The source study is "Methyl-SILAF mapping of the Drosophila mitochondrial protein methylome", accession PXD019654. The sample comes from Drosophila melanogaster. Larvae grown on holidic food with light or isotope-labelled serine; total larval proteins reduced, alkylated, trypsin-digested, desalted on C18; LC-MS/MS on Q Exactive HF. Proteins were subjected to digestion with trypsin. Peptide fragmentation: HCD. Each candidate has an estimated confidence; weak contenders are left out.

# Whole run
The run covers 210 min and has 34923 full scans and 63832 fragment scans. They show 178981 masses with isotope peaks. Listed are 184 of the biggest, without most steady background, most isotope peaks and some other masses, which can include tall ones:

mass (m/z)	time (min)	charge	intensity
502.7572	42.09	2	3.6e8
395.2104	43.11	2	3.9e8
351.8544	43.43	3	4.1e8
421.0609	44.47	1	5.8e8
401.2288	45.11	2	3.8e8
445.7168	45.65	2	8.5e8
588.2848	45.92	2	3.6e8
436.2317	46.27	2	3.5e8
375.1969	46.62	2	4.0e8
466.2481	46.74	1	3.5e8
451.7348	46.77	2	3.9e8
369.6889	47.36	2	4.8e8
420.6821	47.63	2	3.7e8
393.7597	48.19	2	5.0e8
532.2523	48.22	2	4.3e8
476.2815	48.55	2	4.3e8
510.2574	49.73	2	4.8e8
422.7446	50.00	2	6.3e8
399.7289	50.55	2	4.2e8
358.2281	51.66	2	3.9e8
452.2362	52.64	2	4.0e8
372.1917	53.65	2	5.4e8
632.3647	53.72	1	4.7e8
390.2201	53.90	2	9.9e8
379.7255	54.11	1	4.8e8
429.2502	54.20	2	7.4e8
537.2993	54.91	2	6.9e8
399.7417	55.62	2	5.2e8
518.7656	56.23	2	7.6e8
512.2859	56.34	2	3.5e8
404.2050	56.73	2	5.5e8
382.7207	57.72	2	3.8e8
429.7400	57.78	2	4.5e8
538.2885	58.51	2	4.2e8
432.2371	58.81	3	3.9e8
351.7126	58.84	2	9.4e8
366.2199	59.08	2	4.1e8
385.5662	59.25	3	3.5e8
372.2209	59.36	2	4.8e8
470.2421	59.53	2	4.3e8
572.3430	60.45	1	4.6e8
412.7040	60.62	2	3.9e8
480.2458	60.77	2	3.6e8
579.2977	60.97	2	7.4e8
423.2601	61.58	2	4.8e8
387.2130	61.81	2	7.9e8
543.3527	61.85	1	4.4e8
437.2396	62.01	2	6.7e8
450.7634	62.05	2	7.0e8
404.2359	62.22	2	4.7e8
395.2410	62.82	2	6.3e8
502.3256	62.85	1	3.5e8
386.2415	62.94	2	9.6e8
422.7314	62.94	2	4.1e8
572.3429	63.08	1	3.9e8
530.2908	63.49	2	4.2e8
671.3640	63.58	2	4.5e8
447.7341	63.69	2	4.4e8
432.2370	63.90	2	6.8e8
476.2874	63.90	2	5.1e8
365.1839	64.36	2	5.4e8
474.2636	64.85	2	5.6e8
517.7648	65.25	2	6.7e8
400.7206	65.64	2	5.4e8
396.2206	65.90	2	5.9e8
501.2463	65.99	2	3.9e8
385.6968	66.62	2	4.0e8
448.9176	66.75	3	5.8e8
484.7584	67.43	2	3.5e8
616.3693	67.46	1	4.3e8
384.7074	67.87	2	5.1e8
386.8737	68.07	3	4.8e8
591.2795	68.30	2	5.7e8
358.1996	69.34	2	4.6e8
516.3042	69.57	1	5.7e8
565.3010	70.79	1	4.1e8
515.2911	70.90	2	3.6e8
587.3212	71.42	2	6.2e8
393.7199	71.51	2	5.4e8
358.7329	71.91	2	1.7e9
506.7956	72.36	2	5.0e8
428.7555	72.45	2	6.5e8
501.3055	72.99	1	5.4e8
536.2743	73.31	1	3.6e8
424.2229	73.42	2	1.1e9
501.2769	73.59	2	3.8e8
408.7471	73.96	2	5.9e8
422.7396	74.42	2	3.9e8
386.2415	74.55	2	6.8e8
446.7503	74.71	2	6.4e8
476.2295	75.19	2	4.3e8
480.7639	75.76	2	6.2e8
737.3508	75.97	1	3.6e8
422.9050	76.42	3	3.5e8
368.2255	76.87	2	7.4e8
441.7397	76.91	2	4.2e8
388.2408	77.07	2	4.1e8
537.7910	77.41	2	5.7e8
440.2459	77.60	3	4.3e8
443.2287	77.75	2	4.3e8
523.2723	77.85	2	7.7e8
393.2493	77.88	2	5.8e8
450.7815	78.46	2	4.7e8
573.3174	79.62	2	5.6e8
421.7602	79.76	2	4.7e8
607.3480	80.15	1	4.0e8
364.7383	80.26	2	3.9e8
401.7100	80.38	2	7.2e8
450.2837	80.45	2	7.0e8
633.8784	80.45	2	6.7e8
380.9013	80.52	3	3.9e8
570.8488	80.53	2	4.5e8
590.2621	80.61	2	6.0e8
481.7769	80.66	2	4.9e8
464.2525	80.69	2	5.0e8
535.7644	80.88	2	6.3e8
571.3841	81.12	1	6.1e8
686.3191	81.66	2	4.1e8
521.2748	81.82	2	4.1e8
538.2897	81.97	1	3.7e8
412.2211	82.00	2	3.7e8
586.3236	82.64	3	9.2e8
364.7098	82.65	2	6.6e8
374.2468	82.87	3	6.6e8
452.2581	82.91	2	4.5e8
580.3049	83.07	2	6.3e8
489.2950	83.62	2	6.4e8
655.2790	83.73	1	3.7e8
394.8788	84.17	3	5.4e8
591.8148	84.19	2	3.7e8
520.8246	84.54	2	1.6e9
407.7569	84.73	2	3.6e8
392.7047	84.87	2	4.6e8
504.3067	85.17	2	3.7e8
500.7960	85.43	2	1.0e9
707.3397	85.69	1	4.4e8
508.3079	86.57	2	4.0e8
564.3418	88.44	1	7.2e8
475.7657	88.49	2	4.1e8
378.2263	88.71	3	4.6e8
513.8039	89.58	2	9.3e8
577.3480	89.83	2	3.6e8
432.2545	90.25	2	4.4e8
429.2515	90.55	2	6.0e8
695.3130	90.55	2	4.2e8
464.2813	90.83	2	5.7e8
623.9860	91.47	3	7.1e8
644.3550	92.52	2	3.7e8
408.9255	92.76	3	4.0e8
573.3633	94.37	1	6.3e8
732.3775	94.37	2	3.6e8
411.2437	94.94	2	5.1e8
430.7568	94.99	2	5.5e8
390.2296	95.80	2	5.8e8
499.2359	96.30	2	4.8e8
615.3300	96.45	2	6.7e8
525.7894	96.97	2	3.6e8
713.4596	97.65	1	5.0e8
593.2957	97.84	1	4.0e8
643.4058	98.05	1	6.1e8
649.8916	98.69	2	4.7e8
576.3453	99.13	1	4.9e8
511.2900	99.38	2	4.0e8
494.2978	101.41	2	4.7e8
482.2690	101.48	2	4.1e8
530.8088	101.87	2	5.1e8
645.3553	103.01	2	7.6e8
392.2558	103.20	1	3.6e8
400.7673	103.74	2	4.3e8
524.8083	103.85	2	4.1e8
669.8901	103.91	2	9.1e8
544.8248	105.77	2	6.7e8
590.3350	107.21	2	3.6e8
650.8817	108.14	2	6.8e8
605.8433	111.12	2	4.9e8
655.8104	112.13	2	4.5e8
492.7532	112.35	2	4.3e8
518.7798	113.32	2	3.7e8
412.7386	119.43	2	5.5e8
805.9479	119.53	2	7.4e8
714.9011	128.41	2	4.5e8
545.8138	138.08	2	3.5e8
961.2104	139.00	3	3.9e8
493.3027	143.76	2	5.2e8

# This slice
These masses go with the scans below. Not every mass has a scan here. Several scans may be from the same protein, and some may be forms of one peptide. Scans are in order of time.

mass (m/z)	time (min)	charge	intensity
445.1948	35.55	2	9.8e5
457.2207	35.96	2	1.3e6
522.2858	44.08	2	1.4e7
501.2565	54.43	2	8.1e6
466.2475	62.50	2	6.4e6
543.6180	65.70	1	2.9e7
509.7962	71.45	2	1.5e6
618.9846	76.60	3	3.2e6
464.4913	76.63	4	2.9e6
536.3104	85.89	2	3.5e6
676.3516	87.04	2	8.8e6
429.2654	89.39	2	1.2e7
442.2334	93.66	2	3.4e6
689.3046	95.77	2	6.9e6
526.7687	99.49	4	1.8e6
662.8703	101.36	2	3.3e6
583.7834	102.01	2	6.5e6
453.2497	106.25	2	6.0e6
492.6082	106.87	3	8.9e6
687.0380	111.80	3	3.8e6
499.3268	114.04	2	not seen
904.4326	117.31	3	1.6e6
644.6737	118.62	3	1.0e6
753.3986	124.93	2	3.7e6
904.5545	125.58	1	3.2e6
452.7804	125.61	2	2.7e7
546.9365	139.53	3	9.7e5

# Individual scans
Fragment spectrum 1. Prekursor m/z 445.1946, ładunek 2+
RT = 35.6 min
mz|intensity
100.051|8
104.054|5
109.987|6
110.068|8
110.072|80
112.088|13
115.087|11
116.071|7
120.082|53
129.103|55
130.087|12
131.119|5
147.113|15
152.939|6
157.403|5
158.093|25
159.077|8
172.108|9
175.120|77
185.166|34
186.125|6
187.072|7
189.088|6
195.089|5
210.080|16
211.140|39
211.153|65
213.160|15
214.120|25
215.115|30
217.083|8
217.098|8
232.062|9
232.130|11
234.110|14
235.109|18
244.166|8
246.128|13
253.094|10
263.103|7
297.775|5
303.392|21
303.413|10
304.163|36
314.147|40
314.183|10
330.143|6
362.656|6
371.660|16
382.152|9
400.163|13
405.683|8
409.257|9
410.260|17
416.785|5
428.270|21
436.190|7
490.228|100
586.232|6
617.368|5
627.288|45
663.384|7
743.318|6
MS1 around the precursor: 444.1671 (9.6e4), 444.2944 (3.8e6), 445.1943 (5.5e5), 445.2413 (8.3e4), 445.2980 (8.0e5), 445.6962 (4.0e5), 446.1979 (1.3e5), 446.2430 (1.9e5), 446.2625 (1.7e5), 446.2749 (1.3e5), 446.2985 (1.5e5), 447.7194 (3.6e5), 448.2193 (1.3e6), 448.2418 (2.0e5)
Peak labels: [(175.12, "y1"), (304.16, "y2"), (490.23, "y4"), (627.29, "y5"), (314.15, "y5++"), (371.66, "y6++"), (263.10, "b2"), (400.16, "b3"), (586.23, "b5"), (158.09, "y1-NH3"), (362.66, "y6-H2O++"), (382.15, "b3-H2O"), (235.11, "a2"), (436.19, "precursor-H2O++"), (159.08, "internal GE-CO"), (187.07, "internal GE"), (195.09, "internal HG"), (253.09, "internal DH"), (110.07, "immonium H"), (112.09, "immonium R-NH3"), (120.08, "immonium F")]
Call: FDHGEER
Chance of being right: 0.98
Source protein: Large ribosomal subunit protein uL1m (mRpL1, Q9VHT5)

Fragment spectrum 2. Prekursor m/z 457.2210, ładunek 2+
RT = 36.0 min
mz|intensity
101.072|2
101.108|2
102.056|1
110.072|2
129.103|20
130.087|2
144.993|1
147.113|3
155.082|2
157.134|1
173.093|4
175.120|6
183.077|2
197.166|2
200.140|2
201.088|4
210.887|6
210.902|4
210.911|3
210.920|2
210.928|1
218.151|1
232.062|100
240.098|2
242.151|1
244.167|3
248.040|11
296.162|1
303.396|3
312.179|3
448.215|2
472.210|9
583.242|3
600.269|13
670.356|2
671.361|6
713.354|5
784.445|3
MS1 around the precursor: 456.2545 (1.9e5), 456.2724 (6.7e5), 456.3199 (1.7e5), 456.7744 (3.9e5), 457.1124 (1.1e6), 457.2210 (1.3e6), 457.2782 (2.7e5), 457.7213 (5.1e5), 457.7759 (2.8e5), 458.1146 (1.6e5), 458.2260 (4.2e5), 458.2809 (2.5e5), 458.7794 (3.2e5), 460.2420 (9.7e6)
Peak labels: [(175.12, "y1"), (312.18, "y2"), (472.21, "y3"), (600.27, "y4"), (713.35, "y5"), (201.09, "b2"), (583.24, "y4-NH3"), (183.08, "b2-H2O"), (296.16, "b3-H2O"), (102.06, "a1"), (173.09, "a2"), (448.22, "precursor-H2O++"), (101.07, "immonium Q"), (110.07, "immonium H")]
Call: EAIQC[Carbamidomethyl]HR
Chance of being right: 0.99
Source protein: Large ribosomal subunit protein uL1m (mRpL1, Q9VHT5)

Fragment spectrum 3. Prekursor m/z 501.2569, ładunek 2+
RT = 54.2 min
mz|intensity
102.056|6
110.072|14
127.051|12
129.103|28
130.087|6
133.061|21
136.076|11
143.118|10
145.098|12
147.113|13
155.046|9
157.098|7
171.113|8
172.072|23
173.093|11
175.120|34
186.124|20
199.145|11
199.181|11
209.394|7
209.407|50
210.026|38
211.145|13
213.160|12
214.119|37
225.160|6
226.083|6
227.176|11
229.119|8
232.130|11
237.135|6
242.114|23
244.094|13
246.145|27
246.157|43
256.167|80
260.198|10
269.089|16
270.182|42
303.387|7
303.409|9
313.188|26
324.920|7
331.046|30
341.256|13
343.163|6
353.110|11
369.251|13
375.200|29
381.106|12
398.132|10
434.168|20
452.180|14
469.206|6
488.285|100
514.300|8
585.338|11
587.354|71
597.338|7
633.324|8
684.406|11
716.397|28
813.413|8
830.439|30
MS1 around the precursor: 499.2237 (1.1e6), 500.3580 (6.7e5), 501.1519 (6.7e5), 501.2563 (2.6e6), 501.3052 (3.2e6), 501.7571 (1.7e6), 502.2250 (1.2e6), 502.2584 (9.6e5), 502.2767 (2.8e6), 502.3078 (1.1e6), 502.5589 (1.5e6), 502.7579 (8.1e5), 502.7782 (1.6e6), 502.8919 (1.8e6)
Peak labels: [(175.12, "y1"), (246.16, "y2"), (375.20, "y3"), (488.29, "y4"), (587.35, "y5"), (716.40, "y6"), (830.44, "y7"), (172.07, "b2"), (813.41, "y7-NH3"), (155.05, "b2-NH3"), (269.09, "b3-NH3"), (398.13, "b4-NH3"), (343.16, "internal NEV"), (102.06, "immonium E")]
Call: GNNEVLEAR
Chance of being right: 0.99
Source protein: Large ribosomal subunit protein uL1m (mRpL1, Q9VHT5)

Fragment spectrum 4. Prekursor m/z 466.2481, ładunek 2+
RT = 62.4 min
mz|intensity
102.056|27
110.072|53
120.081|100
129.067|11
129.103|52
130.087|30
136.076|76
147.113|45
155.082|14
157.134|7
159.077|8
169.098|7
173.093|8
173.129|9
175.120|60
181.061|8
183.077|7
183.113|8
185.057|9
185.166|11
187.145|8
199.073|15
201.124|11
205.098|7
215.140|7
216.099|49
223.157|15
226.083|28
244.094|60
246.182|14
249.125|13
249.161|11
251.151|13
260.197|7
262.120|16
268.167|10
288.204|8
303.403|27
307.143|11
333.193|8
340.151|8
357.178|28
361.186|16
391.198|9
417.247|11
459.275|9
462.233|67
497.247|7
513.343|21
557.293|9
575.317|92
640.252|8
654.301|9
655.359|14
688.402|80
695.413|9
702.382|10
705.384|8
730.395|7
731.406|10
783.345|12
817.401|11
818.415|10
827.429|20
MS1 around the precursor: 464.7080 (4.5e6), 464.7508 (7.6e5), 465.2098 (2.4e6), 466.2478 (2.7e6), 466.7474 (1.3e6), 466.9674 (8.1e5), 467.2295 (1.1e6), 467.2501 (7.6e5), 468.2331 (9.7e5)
Peak labels: [(175.12, "y1"), (361.19, "y3"), (462.23, "y4"), (575.32, "y5"), (688.40, "y6"), (244.09, "b2"), (357.18, "b3"), (226.08, "b2-H2O"), (340.15, "b3-NH3"), (216.10, "a2"), (102.06, "immonium E")]
Call: NELLTADR
Chance of being right: 0.95
Source protein: FAD-dependent oxidoreductase domain-containing protein 1 homolog (l(2)37Bb, Q9VJ10)

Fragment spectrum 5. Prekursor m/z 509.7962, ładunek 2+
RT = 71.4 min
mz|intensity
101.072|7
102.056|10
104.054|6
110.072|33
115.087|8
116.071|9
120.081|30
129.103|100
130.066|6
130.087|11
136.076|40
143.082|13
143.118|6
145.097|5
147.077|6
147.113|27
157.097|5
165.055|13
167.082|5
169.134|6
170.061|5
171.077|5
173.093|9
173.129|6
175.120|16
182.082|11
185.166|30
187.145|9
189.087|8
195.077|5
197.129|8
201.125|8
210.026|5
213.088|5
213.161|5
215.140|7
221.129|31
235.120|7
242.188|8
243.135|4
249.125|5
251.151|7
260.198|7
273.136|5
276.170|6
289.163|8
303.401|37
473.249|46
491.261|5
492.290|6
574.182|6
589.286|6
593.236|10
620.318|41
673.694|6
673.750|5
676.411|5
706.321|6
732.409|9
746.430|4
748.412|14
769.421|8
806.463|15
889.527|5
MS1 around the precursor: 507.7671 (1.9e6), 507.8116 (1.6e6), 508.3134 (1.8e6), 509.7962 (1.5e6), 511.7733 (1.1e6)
Peak labels: nothing assigned
Call: none found

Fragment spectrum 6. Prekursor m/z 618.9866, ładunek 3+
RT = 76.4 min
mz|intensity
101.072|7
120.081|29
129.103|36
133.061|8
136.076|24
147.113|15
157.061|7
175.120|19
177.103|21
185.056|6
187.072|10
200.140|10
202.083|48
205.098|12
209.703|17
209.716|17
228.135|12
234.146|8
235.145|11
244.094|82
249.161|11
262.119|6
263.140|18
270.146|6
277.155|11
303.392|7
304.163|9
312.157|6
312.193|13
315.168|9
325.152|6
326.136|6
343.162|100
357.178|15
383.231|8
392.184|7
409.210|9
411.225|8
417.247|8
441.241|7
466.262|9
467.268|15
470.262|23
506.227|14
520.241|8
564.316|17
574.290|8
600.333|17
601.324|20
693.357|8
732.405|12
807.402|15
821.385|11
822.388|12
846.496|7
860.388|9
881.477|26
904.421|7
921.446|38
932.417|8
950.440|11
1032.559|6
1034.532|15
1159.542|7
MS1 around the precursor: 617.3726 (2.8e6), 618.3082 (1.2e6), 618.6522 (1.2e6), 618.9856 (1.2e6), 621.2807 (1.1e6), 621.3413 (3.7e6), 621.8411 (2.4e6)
Peak labels: [(147.11, "y1"), (470.26, "y4"), (881.48, "y8"), (441.24, "y8++"), (860.39, "b6"), (129.10, "y1-H2O"), (120.08, "immonium F"), (136.08, "immonium Y")]
Call: YKEYEFIPGKEPPEK isolated at M+1
Chance of being right: 0.65
Source protein: LD39232p2 (Dmel\CG43346, M9NEW0), if the peptide is right

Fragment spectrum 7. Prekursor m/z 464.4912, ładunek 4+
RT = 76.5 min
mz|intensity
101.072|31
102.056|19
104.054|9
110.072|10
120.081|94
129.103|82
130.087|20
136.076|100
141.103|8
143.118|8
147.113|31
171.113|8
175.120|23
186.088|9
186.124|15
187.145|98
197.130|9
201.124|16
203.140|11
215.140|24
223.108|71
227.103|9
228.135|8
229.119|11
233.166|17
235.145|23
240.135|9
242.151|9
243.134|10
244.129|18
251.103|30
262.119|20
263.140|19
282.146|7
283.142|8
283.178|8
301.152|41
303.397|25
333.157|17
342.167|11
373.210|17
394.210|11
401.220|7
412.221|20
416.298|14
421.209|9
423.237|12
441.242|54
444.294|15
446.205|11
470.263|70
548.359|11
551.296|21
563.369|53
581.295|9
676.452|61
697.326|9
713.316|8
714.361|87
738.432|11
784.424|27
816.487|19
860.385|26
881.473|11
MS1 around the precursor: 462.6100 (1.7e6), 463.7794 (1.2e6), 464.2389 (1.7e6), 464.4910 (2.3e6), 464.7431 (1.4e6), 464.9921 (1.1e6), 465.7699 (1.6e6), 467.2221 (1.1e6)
Peak labels: [(147.11, "y1"), (373.21, "y3"), (470.26, "y4"), (784.42, "y7"), (881.47, "y8"), (441.24, "y8++"), (421.21, "b3"), (713.32, "b5"), (860.39, "b6"), (129.10, "y1-H2O"), (130.09, "y1-NH3"), (581.30, "y5-H2O"), (283.18, "internal PGK"), (412.22, "internal PGKE"), (102.06, "immonium E"), (120.08, "immonium F"), (136.08, "immonium Y")]
Call: YKEYEFIPGKEPPEK isolated at M+1
Chance of being right: 0.99
Source protein: LD39232p2 (Dmel\CG43346, M9NEW0)

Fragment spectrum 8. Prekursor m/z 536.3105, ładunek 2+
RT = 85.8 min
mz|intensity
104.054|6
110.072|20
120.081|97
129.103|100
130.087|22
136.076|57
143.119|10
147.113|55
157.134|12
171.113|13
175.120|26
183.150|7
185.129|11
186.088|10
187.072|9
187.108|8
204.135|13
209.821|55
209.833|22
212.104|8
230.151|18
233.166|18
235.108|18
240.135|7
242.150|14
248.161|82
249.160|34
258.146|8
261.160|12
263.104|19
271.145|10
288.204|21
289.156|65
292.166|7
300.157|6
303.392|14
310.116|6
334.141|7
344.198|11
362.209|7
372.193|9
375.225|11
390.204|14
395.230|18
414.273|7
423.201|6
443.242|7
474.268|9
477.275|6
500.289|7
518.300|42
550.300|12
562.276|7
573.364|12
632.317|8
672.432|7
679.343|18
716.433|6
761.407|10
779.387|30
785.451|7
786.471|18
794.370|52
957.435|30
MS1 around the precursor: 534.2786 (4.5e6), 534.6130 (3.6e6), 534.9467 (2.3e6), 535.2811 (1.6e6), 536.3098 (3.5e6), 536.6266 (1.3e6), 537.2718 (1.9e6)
Peak labels: [(147.11, "y1"), (375.23, "y3"), (573.36, "y5"), (672.43, "y6"), (786.47, "y7"), (129.10, "y1-H2O"), (130.09, "y1-NH3"), (258.15, "a3")]
Call: DGLNVVVVEK
Chance of being right: 0.85
Source protein: FAD-dependent oxidoreductase domain-containing protein 1 homolog (l(2)37Bb, Q9VJ10)

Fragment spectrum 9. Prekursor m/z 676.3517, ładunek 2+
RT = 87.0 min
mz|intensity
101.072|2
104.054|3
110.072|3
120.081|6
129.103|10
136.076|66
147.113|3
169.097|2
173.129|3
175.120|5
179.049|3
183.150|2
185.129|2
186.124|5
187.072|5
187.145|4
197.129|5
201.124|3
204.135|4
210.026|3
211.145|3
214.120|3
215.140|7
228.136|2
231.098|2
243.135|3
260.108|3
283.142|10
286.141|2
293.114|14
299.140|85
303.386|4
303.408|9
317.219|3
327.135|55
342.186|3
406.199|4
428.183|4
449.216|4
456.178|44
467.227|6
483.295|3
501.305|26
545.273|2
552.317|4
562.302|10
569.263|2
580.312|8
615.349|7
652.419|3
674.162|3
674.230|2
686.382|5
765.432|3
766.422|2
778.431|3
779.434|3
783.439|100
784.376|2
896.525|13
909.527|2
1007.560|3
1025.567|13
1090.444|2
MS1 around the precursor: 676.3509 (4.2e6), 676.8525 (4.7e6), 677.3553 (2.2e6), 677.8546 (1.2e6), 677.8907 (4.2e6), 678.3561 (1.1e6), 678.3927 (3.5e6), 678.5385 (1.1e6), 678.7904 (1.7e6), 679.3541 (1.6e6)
Peak labels: [(147.11, "y1"), (204.14, "y2"), (317.22, "y3"), (501.31, "y5"), (615.35, "y6"), (686.38, "y7"), (783.44, "y8"), (896.53, "y9"), (1025.57, "y10"), (327.14, "b2"), (456.18, "b3"), (569.26, "b4"), (129.10, "y1-H2O"), (186.12, "y2-H2O"), (483.30, "y5-H2O"), (765.43, "y8-H2O"), (1007.56, "y10-H2O"), (299.14, "a2"), (428.18, "a3"), (169.10, "internal PA"), (173.13, "internal SI-CO"), (183.15, "internal IP-CO"), (201.12, "internal SI"), (211.15, "internal IP"), (215.14, "internal EI-CO"), (243.14, "internal EI"), (283.14, "internal PAN"), (293.11, "internal YE"), (406.20, "internal YEI"), (467.23, "internal PANPS"), (580.31, "internal PANPSI"), (136.08, "immonium Y")]
Call: YYEIPANPSIGK
Chance of being right: 0.99
Source protein: LD39232p2 (Dmel\CG43346, M9NEW0)

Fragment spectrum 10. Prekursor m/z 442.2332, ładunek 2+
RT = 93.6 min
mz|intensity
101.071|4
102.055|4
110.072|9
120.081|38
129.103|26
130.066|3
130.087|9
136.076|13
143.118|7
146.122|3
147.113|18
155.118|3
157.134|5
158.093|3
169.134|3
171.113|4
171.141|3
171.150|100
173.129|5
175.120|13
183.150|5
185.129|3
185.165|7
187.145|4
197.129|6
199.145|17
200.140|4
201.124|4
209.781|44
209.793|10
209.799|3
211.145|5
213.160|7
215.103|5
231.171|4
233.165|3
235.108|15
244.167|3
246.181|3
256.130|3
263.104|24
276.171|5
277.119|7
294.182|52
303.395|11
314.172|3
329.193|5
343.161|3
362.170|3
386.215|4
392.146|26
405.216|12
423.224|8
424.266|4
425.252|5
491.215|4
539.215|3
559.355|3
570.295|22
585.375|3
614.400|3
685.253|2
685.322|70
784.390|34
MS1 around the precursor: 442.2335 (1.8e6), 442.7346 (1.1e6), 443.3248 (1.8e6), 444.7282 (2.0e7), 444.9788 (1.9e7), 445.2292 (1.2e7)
Peak labels: [(147.11, "y1"), (294.18, "y2"), (423.22, "y3"), (570.30, "y4"), (685.32, "y5"), (343.16, "y5++"), (784.39, "y6"), (199.15, "b2"), (314.17, "b3"), (129.10, "y1-H2O"), (130.09, "y1-NH3"), (276.17, "y2-H2O"), (405.22, "y3-H2O"), (171.15, "a2"), (215.10, "internal VD"), (235.11, "internal DF-CO"), (263.10, "internal DF"), (277.12, "internal FE"), (362.17, "internal VDF"), (392.15, "internal DFE"), (491.22, "internal VDFE"), (539.22, "internal DFEF"), (102.06, "immonium E"), (120.08, "immonium F")]
Call: VVDFEFK
Chance of being right: 0.99
Source protein: FAD-dependent oxidoreductase domain-containing protein 1 homolog (l(2)37Bb, Q9VJ10)

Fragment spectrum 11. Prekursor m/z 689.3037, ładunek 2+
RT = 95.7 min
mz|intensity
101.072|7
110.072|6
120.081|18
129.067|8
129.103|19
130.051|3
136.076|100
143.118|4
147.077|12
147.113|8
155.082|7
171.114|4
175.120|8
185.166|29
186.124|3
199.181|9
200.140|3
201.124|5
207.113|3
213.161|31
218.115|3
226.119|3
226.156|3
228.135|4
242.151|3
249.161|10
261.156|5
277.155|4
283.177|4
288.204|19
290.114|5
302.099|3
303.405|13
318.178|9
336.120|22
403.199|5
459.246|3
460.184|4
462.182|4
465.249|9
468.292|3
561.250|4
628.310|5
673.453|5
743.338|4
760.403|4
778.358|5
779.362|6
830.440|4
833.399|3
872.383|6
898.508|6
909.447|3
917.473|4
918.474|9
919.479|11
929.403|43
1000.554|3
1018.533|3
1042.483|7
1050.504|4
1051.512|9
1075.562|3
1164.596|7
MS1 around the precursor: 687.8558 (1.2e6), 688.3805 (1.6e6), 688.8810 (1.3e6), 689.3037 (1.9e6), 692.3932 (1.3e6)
Peak labels: [(147.11, "y1"), (261.16, "y2"), (318.18, "y3"), (465.25, "y4"), (628.31, "y5"), (743.34, "y6"), (872.38, "y7"), (929.40, "y8"), (1042.48, "y9"), (336.12, "b3"), (129.10, "y1-H2O"), (143.12, "internal IG-CO"), (171.11, "internal IG"), (249.16, "internal YI-CO"), (277.16, "internal YI"), (302.10, "internal GED"), (120.08, "immonium F"), (136.08, "immonium Y")]
Call: GDYIGEDYFGNK
Chance of being right: 0.99
Source protein: LD39232p2 (Dmel\CG43346, M9NEW0)

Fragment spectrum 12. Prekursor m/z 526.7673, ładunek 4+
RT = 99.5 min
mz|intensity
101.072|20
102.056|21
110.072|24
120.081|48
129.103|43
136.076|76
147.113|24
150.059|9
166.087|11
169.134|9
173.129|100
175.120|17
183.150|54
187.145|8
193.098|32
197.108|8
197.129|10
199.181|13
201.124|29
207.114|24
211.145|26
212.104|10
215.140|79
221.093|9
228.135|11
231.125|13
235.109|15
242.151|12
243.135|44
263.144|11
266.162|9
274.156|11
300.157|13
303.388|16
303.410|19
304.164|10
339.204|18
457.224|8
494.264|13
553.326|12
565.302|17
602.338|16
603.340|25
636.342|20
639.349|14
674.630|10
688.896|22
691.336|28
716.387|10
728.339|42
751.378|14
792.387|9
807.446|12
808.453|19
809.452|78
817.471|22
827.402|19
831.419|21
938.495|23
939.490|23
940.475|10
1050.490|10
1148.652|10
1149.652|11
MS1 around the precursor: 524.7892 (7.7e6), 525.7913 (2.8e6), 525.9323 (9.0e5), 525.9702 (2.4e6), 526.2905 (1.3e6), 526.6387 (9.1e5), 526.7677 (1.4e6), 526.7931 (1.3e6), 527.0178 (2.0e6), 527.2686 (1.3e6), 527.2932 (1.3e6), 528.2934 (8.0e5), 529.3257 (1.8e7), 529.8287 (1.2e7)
Peak labels: [(150.06, "y1"), (263.14, "y2"), (457.22, "y4"), (691.34, "y6"), (792.39, "y7"), (266.16, "b2"), (728.34, "b6"), (827.40, "b7"), (1050.49, "y9-NH3"), (101.07, "immonium Q"), (102.06, "immonium E"), (110.07, "immonium H"), (120.08, "immonium F")]
Call: KHFGEEVPLQFTPHGHLM
Chance of being right: 0.90
Source protein: FAD-dependent oxidoreductase domain-containing protein 1 homolog (l(2)37Bb, Q9VJ10)

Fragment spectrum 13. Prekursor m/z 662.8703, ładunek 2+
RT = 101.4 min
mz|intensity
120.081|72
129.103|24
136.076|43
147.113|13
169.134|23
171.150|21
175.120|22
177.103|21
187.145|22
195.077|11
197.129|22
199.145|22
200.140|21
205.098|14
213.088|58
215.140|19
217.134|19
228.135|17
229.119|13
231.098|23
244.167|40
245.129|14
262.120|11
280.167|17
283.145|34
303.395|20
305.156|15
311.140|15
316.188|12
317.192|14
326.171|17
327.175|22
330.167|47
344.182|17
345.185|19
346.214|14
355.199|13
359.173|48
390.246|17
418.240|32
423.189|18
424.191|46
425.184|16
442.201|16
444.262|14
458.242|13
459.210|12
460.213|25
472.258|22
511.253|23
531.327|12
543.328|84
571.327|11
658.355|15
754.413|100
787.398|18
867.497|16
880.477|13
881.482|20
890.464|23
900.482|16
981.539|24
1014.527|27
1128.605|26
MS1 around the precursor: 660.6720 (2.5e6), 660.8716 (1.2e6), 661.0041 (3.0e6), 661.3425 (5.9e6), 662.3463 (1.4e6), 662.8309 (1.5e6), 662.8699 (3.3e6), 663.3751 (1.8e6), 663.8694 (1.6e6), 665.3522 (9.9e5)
Peak labels: [(147.11, "y1"), (244.17, "y2"), (754.41, "y7"), (867.50, "y8"), (981.54, "y9"), (1128.61, "y10"), (197.13, "b2"), (458.24, "b4"), (571.33, "b5"), (129.10, "y1-H2O"), (355.20, "y3-NH3"), (169.13, "a2"), (543.33, "a5"), (359.17, "internal PFN"), (472.26, "internal PFNL"), (511.25, "internal PGEVQ"), (120.08, "immonium F")]
Call: VPFNLPGEVQPK
Chance of being right: 0.99
Source protein: DUF4794 domain-containing protein (Dmel\CG14564, Q9VNY3)

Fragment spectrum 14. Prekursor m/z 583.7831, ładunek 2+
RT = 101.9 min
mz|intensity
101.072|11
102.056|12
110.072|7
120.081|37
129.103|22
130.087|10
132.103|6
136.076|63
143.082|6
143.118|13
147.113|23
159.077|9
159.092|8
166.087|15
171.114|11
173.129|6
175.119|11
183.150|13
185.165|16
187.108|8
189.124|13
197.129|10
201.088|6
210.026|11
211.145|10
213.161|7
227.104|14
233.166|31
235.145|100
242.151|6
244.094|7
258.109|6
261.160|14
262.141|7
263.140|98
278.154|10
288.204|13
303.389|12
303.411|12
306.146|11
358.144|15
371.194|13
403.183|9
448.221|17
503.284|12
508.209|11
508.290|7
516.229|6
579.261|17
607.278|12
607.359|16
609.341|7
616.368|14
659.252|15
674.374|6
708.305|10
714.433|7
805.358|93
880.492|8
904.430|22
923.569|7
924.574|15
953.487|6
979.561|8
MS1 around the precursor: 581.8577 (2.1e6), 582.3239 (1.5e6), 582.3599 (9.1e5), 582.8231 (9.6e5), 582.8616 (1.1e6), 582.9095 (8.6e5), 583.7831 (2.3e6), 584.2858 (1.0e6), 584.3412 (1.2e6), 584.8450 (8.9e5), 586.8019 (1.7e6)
Peak labels: [(147.11, "y1"), (262.14, "y2"), (448.22, "y3"), (579.26, "y4"), (708.31, "y5"), (805.36, "y6"), (403.18, "y6++"), (904.43, "y7"), (263.14, "b2"), (129.10, "y1-H2O"), (130.09, "y1-NH3"), (235.15, "a2"), (197.13, "internal VP"), (227.10, "internal PE"), (358.14, "internal PEM"), (659.25, "internal PEMWD"), (102.06, "immonium E"), (136.08, "immonium Y"), (159.09, "immonium W")]
Call: VYVPEMWDK
Chance of being right: 0.99
Source protein: Large ribosomal subunit protein uL1m (mRpL1, Q9VHT5)

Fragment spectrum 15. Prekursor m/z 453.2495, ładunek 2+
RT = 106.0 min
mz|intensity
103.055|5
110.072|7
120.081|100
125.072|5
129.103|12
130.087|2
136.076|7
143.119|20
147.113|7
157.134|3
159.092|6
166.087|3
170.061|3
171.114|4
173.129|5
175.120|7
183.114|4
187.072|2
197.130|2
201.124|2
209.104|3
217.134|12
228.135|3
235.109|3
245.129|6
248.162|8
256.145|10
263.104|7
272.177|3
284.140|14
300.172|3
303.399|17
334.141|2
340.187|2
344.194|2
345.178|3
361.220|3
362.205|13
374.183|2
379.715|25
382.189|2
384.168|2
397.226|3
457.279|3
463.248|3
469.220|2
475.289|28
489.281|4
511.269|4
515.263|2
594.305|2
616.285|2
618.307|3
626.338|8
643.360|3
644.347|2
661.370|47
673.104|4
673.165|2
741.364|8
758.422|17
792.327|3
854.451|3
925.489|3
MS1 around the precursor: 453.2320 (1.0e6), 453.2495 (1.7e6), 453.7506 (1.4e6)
Peak labels: [(147.11, "y1"), (248.16, "y2"), (362.21, "y3"), (475.29, "y4"), (661.37, "y5"), (758.42, "y6"), (379.72, "y6++"), (245.13, "b2"), (129.10, "y1-H2O"), (130.09, "y1-NH3"), (344.19, "y3-H2O"), (345.18, "y3-NH3"), (457.28, "y4-H2O"), (643.36, "y5-H2O"), (644.35, "y5-NH3"), (217.13, "a2"), (228.14, "internal LN"), (256.15, "internal PW-CO"), (272.18, "internal WL-CO"), (284.14, "internal PW"), (300.17, "internal WL"), (397.23, "internal PWL"), (511.27, "internal PWLN"), (515.26, "internal WLNT"), (120.08, "immonium F"), (159.09, "immonium W")]
Call: FPWLNTK
Chance of being right: 0.99
Source protein: FAD-dependent oxidoreductase domain-containing protein 1 homolog (l(2)37Bb, Q9VJ10)
Probable second peptide in the scan: GLFDALDHQSVR, charge 3, m/z 453.23; its peaks: b2 171.11, y1 175.12, y3 361.22, y4 489.28, y5 626.34, y6 741.36, y7 854.45, y8 925.49

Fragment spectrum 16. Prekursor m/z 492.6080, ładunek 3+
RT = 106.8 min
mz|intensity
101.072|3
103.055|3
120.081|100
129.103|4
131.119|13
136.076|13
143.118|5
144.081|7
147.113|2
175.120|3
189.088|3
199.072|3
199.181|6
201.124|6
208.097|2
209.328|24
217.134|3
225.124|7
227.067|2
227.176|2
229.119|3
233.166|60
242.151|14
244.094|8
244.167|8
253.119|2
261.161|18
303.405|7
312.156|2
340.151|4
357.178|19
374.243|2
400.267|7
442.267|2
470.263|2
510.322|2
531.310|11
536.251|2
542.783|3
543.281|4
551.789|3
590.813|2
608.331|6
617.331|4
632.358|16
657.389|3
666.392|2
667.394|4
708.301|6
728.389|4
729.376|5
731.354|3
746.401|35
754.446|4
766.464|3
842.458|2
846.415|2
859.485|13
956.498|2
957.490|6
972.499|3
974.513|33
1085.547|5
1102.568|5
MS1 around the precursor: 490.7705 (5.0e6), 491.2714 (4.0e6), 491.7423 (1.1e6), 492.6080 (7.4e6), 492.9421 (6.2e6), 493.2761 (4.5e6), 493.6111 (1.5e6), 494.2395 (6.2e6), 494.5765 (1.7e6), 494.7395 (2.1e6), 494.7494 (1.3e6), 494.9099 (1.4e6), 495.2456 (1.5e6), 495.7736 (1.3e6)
Peak labels: [(147.11, "y1"), (244.17, "y2"), (400.27, "y3"), (531.31, "y4"), (632.36, "y5"), (746.40, "y6"), (859.49, "y7"), (974.51, "y8"), (1102.57, "y9"), (551.79, "y9++"), (608.33, "y10++"), (261.16, "b2"), (374.24, "b3"), (617.33, "b5"), (129.10, "y1-H2O"), (728.39, "y6-H2O"), (729.38, "y6-NH3"), (842.46, "y7-NH3"), (956.50, "y8-H2O"), (957.49, "y8-NH3"), (1085.55, "y9-NH3"), (542.78, "y9-H2O++"), (543.28, "y9-NH3++"), (233.17, "a2"), (199.18, "internal LL-CO"), (201.12, "internal DI-CO"), (227.18, "internal LL"), (229.12, "internal DI"), (242.15, "internal LQ"), (244.09, "internal QD"), (357.18, "internal LQD"), (470.26, "internal LLQD"), (101.07, "immonium Q"), (120.08, "immonium F")]
Call: FLLQDINTMRPK
Chance of being right: 0.99
Source protein: Large ribosomal subunit protein uL1m (mRpL1, Q9VHT5)

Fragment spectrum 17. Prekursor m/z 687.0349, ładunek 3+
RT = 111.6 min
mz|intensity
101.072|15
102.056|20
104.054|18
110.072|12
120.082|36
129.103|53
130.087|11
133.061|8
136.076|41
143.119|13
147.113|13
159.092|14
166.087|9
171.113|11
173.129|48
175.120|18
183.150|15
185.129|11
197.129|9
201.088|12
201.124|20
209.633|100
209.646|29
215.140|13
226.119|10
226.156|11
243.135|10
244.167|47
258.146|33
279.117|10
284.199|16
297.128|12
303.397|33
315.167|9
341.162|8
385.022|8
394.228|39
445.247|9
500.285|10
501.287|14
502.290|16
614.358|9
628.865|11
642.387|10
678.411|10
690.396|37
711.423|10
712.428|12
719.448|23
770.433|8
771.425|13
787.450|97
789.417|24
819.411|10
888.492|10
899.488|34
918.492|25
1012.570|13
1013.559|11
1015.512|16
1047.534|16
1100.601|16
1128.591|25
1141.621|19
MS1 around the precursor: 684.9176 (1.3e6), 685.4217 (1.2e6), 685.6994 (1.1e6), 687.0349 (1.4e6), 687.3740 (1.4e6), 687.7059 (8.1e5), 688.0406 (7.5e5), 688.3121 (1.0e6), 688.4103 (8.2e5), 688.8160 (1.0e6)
Peak labels: [(175.12, "y1"), (690.40, "y6"), (787.45, "y7"), (394.23, "y7++"), (918.49, "y8"), (1047.53, "y9"), (642.39, "b6"), (771.43, "b7"), (899.49, "b8"), (1012.57, "b9"), (1141.62, "b10"), (445.25, "internal PVTF"), (101.07, "immonium Q"), (102.06, "immonium E"), (104.05, "immonium M"), (120.08, "immonium F")]
Call: KLVTEAEQIEMPPVTFAR
Chance of being right: 0.90
Source protein: GEO09602p1 (BcDNA:RH34302, Q9VDL5)

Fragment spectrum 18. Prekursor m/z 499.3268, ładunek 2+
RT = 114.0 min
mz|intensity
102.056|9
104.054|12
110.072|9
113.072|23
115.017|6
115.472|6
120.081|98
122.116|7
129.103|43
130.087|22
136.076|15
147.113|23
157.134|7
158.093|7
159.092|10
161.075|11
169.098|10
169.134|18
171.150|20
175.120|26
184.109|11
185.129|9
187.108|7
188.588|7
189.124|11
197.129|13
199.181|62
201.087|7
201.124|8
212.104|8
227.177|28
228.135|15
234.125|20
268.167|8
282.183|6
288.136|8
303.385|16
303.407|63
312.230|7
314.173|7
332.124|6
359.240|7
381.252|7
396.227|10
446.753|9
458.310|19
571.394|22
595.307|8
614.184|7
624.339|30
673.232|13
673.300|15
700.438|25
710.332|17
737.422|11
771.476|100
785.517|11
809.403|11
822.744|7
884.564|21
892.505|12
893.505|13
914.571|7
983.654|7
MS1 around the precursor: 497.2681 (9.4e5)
Peak labels: [(175.12, "y1"), (359.24, "y3"), (458.31, "y4"), (571.39, "y5"), (700.44, "y6"), (771.48, "y7"), (884.56, "y8"), (227.18, "b2"), (158.09, "y1-NH3"), (199.18, "a2"), (314.17, "internal LAE"), (102.06, "immonium E")]
Call: ILAELVALR
Chance of being right: 0.99
Source protein: Large ribosomal subunit protein uL1m (mRpL1, Q9VHT5)

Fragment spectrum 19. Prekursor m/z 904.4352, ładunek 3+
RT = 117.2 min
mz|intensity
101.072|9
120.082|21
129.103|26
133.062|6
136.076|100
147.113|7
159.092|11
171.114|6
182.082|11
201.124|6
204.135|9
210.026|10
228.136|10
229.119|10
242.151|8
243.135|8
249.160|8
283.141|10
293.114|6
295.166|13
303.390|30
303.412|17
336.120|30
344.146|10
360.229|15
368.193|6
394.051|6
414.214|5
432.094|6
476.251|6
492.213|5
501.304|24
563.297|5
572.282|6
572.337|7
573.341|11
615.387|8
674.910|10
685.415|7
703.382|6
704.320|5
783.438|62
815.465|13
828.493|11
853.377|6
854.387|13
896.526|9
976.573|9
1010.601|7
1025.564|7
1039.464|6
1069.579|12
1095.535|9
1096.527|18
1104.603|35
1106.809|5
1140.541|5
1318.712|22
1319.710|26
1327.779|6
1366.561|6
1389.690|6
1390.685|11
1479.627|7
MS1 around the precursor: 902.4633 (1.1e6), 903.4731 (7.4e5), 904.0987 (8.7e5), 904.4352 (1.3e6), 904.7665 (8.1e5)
Peak labels: [(147.11, "y1"), (204.14, "y2"), (501.30, "y5"), (783.44, "y8"), (896.53, "y9"), (1025.56, "y10"), (336.12, "b3"), (129.10, "y1-H2O"), (242.15, "y5-H2O++"), (1039.46, "b18-H2O++"), (283.14, "internal PAN"), (120.08, "immonium F"), (136.08, "immonium Y")]
Call: GDYIGEDYFGNKYYEIPANPSIGK isolated at M+1
Chance of being right: 0.90
Source protein: LD39232p2 (Dmel\CG43346, M9NEW0)

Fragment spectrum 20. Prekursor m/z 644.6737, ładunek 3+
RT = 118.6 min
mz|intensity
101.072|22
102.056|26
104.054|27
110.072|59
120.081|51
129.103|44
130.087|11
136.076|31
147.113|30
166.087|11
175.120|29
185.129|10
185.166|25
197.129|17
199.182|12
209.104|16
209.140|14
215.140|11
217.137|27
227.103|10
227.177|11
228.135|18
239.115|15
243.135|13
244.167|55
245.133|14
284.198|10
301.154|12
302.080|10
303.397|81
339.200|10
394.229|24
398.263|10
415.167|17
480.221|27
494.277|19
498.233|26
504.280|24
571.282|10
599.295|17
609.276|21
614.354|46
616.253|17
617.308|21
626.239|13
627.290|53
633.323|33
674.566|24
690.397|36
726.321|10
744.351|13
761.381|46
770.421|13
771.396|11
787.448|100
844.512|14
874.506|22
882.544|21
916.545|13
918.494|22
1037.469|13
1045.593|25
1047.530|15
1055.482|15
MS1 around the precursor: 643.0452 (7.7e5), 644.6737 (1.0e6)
Peak labels: [(175.12, "y1"), (494.28, "y4"), (690.40, "y6"), (787.45, "y7"), (394.23, "y7++"), (918.49, "y8"), (1047.53, "y9"), (771.40, "b7"), (770.42, "y7-NH3"), (185.17, "a2"), (101.07, "immonium Q"), (102.06, "immonium E"), (104.05, "immonium M"), (120.08, "immonium F")]
Call: LVTEAEQIEMPPVTFAR isolated at M+1
Chance of being right: 0.90
Source protein: GEO09602p1 (BcDNA:RH34302, Q9VDL5)

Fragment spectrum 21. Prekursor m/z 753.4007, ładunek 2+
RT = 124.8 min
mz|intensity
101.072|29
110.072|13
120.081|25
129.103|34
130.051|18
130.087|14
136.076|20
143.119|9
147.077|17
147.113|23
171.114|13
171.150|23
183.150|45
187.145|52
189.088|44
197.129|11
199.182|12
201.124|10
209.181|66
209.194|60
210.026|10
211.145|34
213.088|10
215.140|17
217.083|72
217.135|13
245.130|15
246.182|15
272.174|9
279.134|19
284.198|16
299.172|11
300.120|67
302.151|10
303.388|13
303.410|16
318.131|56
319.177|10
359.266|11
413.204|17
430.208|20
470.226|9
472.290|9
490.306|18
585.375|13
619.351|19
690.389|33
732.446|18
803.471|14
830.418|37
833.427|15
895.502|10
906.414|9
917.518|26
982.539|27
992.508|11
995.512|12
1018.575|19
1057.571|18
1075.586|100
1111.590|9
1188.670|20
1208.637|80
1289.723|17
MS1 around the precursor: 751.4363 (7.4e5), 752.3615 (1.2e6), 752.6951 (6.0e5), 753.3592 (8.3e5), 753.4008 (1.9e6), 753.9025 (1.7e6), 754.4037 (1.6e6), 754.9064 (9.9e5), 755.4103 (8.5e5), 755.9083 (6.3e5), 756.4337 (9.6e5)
Peak labels: [(147.11, "y1"), (246.18, "y2"), (359.27, "y3"), (490.31, "y4"), (619.35, "y5"), (690.39, "y6"), (803.47, "y7"), (917.52, "y8"), (1075.59, "y10"), (1188.67, "y11"), (1289.72, "y12"), (217.08, "b2"), (318.13, "b3"), (129.10, "y1-H2O"), (130.09, "y1-NH3"), (1057.57, "y10-H2O"), (300.12, "b3-H2O"), (413.20, "b4-H2O"), (470.23, "b5-H2O"), (189.09, "a2")]
Call: SETLGTNLAEMIVK
Chance of being right: 0.99
Source protein: Large ribosomal subunit protein uL1m (mRpL1, Q9VHT5)
Probable second peptide in the scan: LGQPESYFLSLPR, charge 2, m/z 753.91; its peaks: b2 171.11, y2 272.17, b3 299.17, y4 472.29, y5 585.38, y6 732.45, y7 895.50, y8 982.54, y9 1111.59, y10 1208.64

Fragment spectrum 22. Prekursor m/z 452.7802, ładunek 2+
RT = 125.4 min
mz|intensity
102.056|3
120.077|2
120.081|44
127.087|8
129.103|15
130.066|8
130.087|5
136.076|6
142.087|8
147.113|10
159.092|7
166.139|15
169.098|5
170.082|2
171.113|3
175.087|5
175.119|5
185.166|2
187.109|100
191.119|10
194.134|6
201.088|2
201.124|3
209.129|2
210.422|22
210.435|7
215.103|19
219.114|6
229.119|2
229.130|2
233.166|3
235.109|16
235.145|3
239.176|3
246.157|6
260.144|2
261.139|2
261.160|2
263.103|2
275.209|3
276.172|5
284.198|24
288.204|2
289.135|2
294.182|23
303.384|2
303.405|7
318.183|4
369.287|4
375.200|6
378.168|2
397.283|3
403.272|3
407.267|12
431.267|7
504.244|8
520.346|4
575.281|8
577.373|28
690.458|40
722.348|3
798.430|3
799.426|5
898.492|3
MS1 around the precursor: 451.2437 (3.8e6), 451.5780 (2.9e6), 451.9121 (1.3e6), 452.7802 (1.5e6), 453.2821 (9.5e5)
Peak labels: [(147.11, "y1"), (294.18, "y2"), (407.27, "y3"), (577.37, "y5"), (690.46, "y6"), (215.10, "b2"), (129.10, "y1-H2O"), (130.09, "y1-NH3"), (276.17, "y2-H2O"), (187.11, "a2"), (171.11, "internal IG"), (233.17, "internal IF-CO"), (261.16, "internal IF"), (284.20, "internal IGI"), (397.28, "internal IGII"), (431.27, "internal GIIF"), (120.08, "immonium F")]
Call: DVIGIIFK
Chance of being right: 0.99
Source protein: LD39232p2 (Dmel\CG43346, M9NEW0)

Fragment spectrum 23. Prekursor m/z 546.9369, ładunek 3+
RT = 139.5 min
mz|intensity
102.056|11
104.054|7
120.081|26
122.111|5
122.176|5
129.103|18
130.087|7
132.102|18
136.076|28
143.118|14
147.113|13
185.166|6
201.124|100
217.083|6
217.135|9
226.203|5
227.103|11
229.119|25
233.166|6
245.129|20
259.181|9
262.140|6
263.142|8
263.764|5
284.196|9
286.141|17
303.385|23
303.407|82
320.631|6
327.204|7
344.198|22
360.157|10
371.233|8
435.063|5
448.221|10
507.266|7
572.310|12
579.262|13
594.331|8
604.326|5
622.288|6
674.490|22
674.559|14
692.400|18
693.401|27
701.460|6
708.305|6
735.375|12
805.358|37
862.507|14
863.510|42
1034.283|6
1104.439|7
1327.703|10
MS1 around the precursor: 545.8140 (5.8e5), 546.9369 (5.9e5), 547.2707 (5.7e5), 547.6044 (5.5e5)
Against scan 14, this peptide measures about 472.24 Da heavier. Shared peaks include that scan's y1, y2, y3, y4, y5 and y6. Shifted by that mass: scan 14's b2 to 735.38 (b6 here).
Peak labels: [(147.11, "y1"), (262.14, "y2"), (448.22, "y3"), (579.26, "y4"), (708.31, "y5"), (805.36, "y6"), (229.12, "b2"), (572.31, "b5"), (735.38, "b6"), (129.10, "y1-H2O"), (130.09, "y1-NH3"), (201.12, "a2"), (344.20, "internal PFV"), (360.16, "internal DPF"), (507.27, "internal PFVY"), (102.06, "immonium E"), (104.05, "immonium M"), (120.08, "immonium F"), (136.08, "immonium Y")]
Call: IDPFVYVPEMWDK
Chance of being right: 0.99
Source protein: Large ribosomal subunit protein uL1m (mRpL1, Q9VHT5)

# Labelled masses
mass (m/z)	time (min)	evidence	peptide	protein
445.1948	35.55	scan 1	FDHGEER	mRpL1
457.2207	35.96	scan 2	EAIQC[Carbamidomethyl]HR	mRpL1
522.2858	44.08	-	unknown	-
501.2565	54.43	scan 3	GNNEVLEAR	mRpL1
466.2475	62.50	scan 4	NELLTADR	l(2)37Bb
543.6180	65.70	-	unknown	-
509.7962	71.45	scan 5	unknown	-
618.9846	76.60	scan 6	YKEYEFIPGKEPPEK isolated at M+1 (uncertain)	LD39232p2 (M9NEW0), if the peptide is right
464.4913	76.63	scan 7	YKEYEFIPGKEPPEK isolated at M+1	LD39232p2 (M9NEW0)
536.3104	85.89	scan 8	DGLNVVVVEK	l(2)37Bb
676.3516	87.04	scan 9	YYEIPANPSIGK	LD39232p2 (M9NEW0)
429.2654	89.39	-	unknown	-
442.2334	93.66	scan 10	VVDFEFK	l(2)37Bb
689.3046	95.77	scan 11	GDYIGEDYFGNK	LD39232p2 (M9NEW0)
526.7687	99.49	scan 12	KHFGEEVPLQFTPHGHLM	l(2)37Bb
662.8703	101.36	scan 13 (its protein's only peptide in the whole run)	VPFNLPGEVQPK	DUF4794 domain-containing protein (Q9VNY3) (rests on one peptide)
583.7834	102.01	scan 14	VYVPEMWDK	mRpL1
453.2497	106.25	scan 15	FPWLNTK	l(2)37Bb
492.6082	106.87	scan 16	FLLQDINTMRPK	mRpL1
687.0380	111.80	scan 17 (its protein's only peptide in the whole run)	KLVTEAEQIEMPPVTFAR	GEO09602p1 (Q9VDL5) (rests on one peptide)
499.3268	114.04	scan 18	ILAELVALR	mRpL1
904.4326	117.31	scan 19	GDYIGEDYFGNKYYEIPANPSIGK isolated at M+1	LD39232p2 (M9NEW0)
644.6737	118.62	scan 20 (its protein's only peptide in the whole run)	LVTEAEQIEMPPVTFAR isolated at M+1	GEO09602p1 (Q9VDL5) (rests on one peptide)
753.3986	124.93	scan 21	SETLGTNLAEMIVK	mRpL1
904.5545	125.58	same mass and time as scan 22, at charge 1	DVIGIIFK	LD39232p2 (M9NEW0)
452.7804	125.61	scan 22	DVIGIIFK	LD39232p2 (M9NEW0)
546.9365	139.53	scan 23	IDPFVYVPEMWDK	mRpL1

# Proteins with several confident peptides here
- Scans 1, 2, 3, 14, 16, 18, 21 and 23: 8 peptides of Large ribosomal subunit protein uL1m (mRpL1, Q9VHT5). These scans cover residues 101-107, 152-158, 166-174, 209-217, 229-242, 283-294 and 316-328 of its 354 residues.
- Scans 4, 8, 10, 12 and 15: 5 peptides of FAD-dependent oxidoreductase domain-containing protein 1 homolog (l(2)37Bb, Q9VJ10). These scans cover residues 122-131, 172-189, 213-220, 225-231 and 271-277 of its 515 residues.
- Scans 7, 9, 11, 19 and 22: 5 peptides of LD39232p2 (Dmel\CG43346, M9NEW0). These scans cover residues 8-15, 28-51 and 136-150 of its 150 residues. Scan 6 may belong here too.
- Scans 17 and 20: 2 peptides of GEO09602p1 (BcDNA:RH34302, Q9VDL5). These scans cover residues 36-53 of its 67 residues.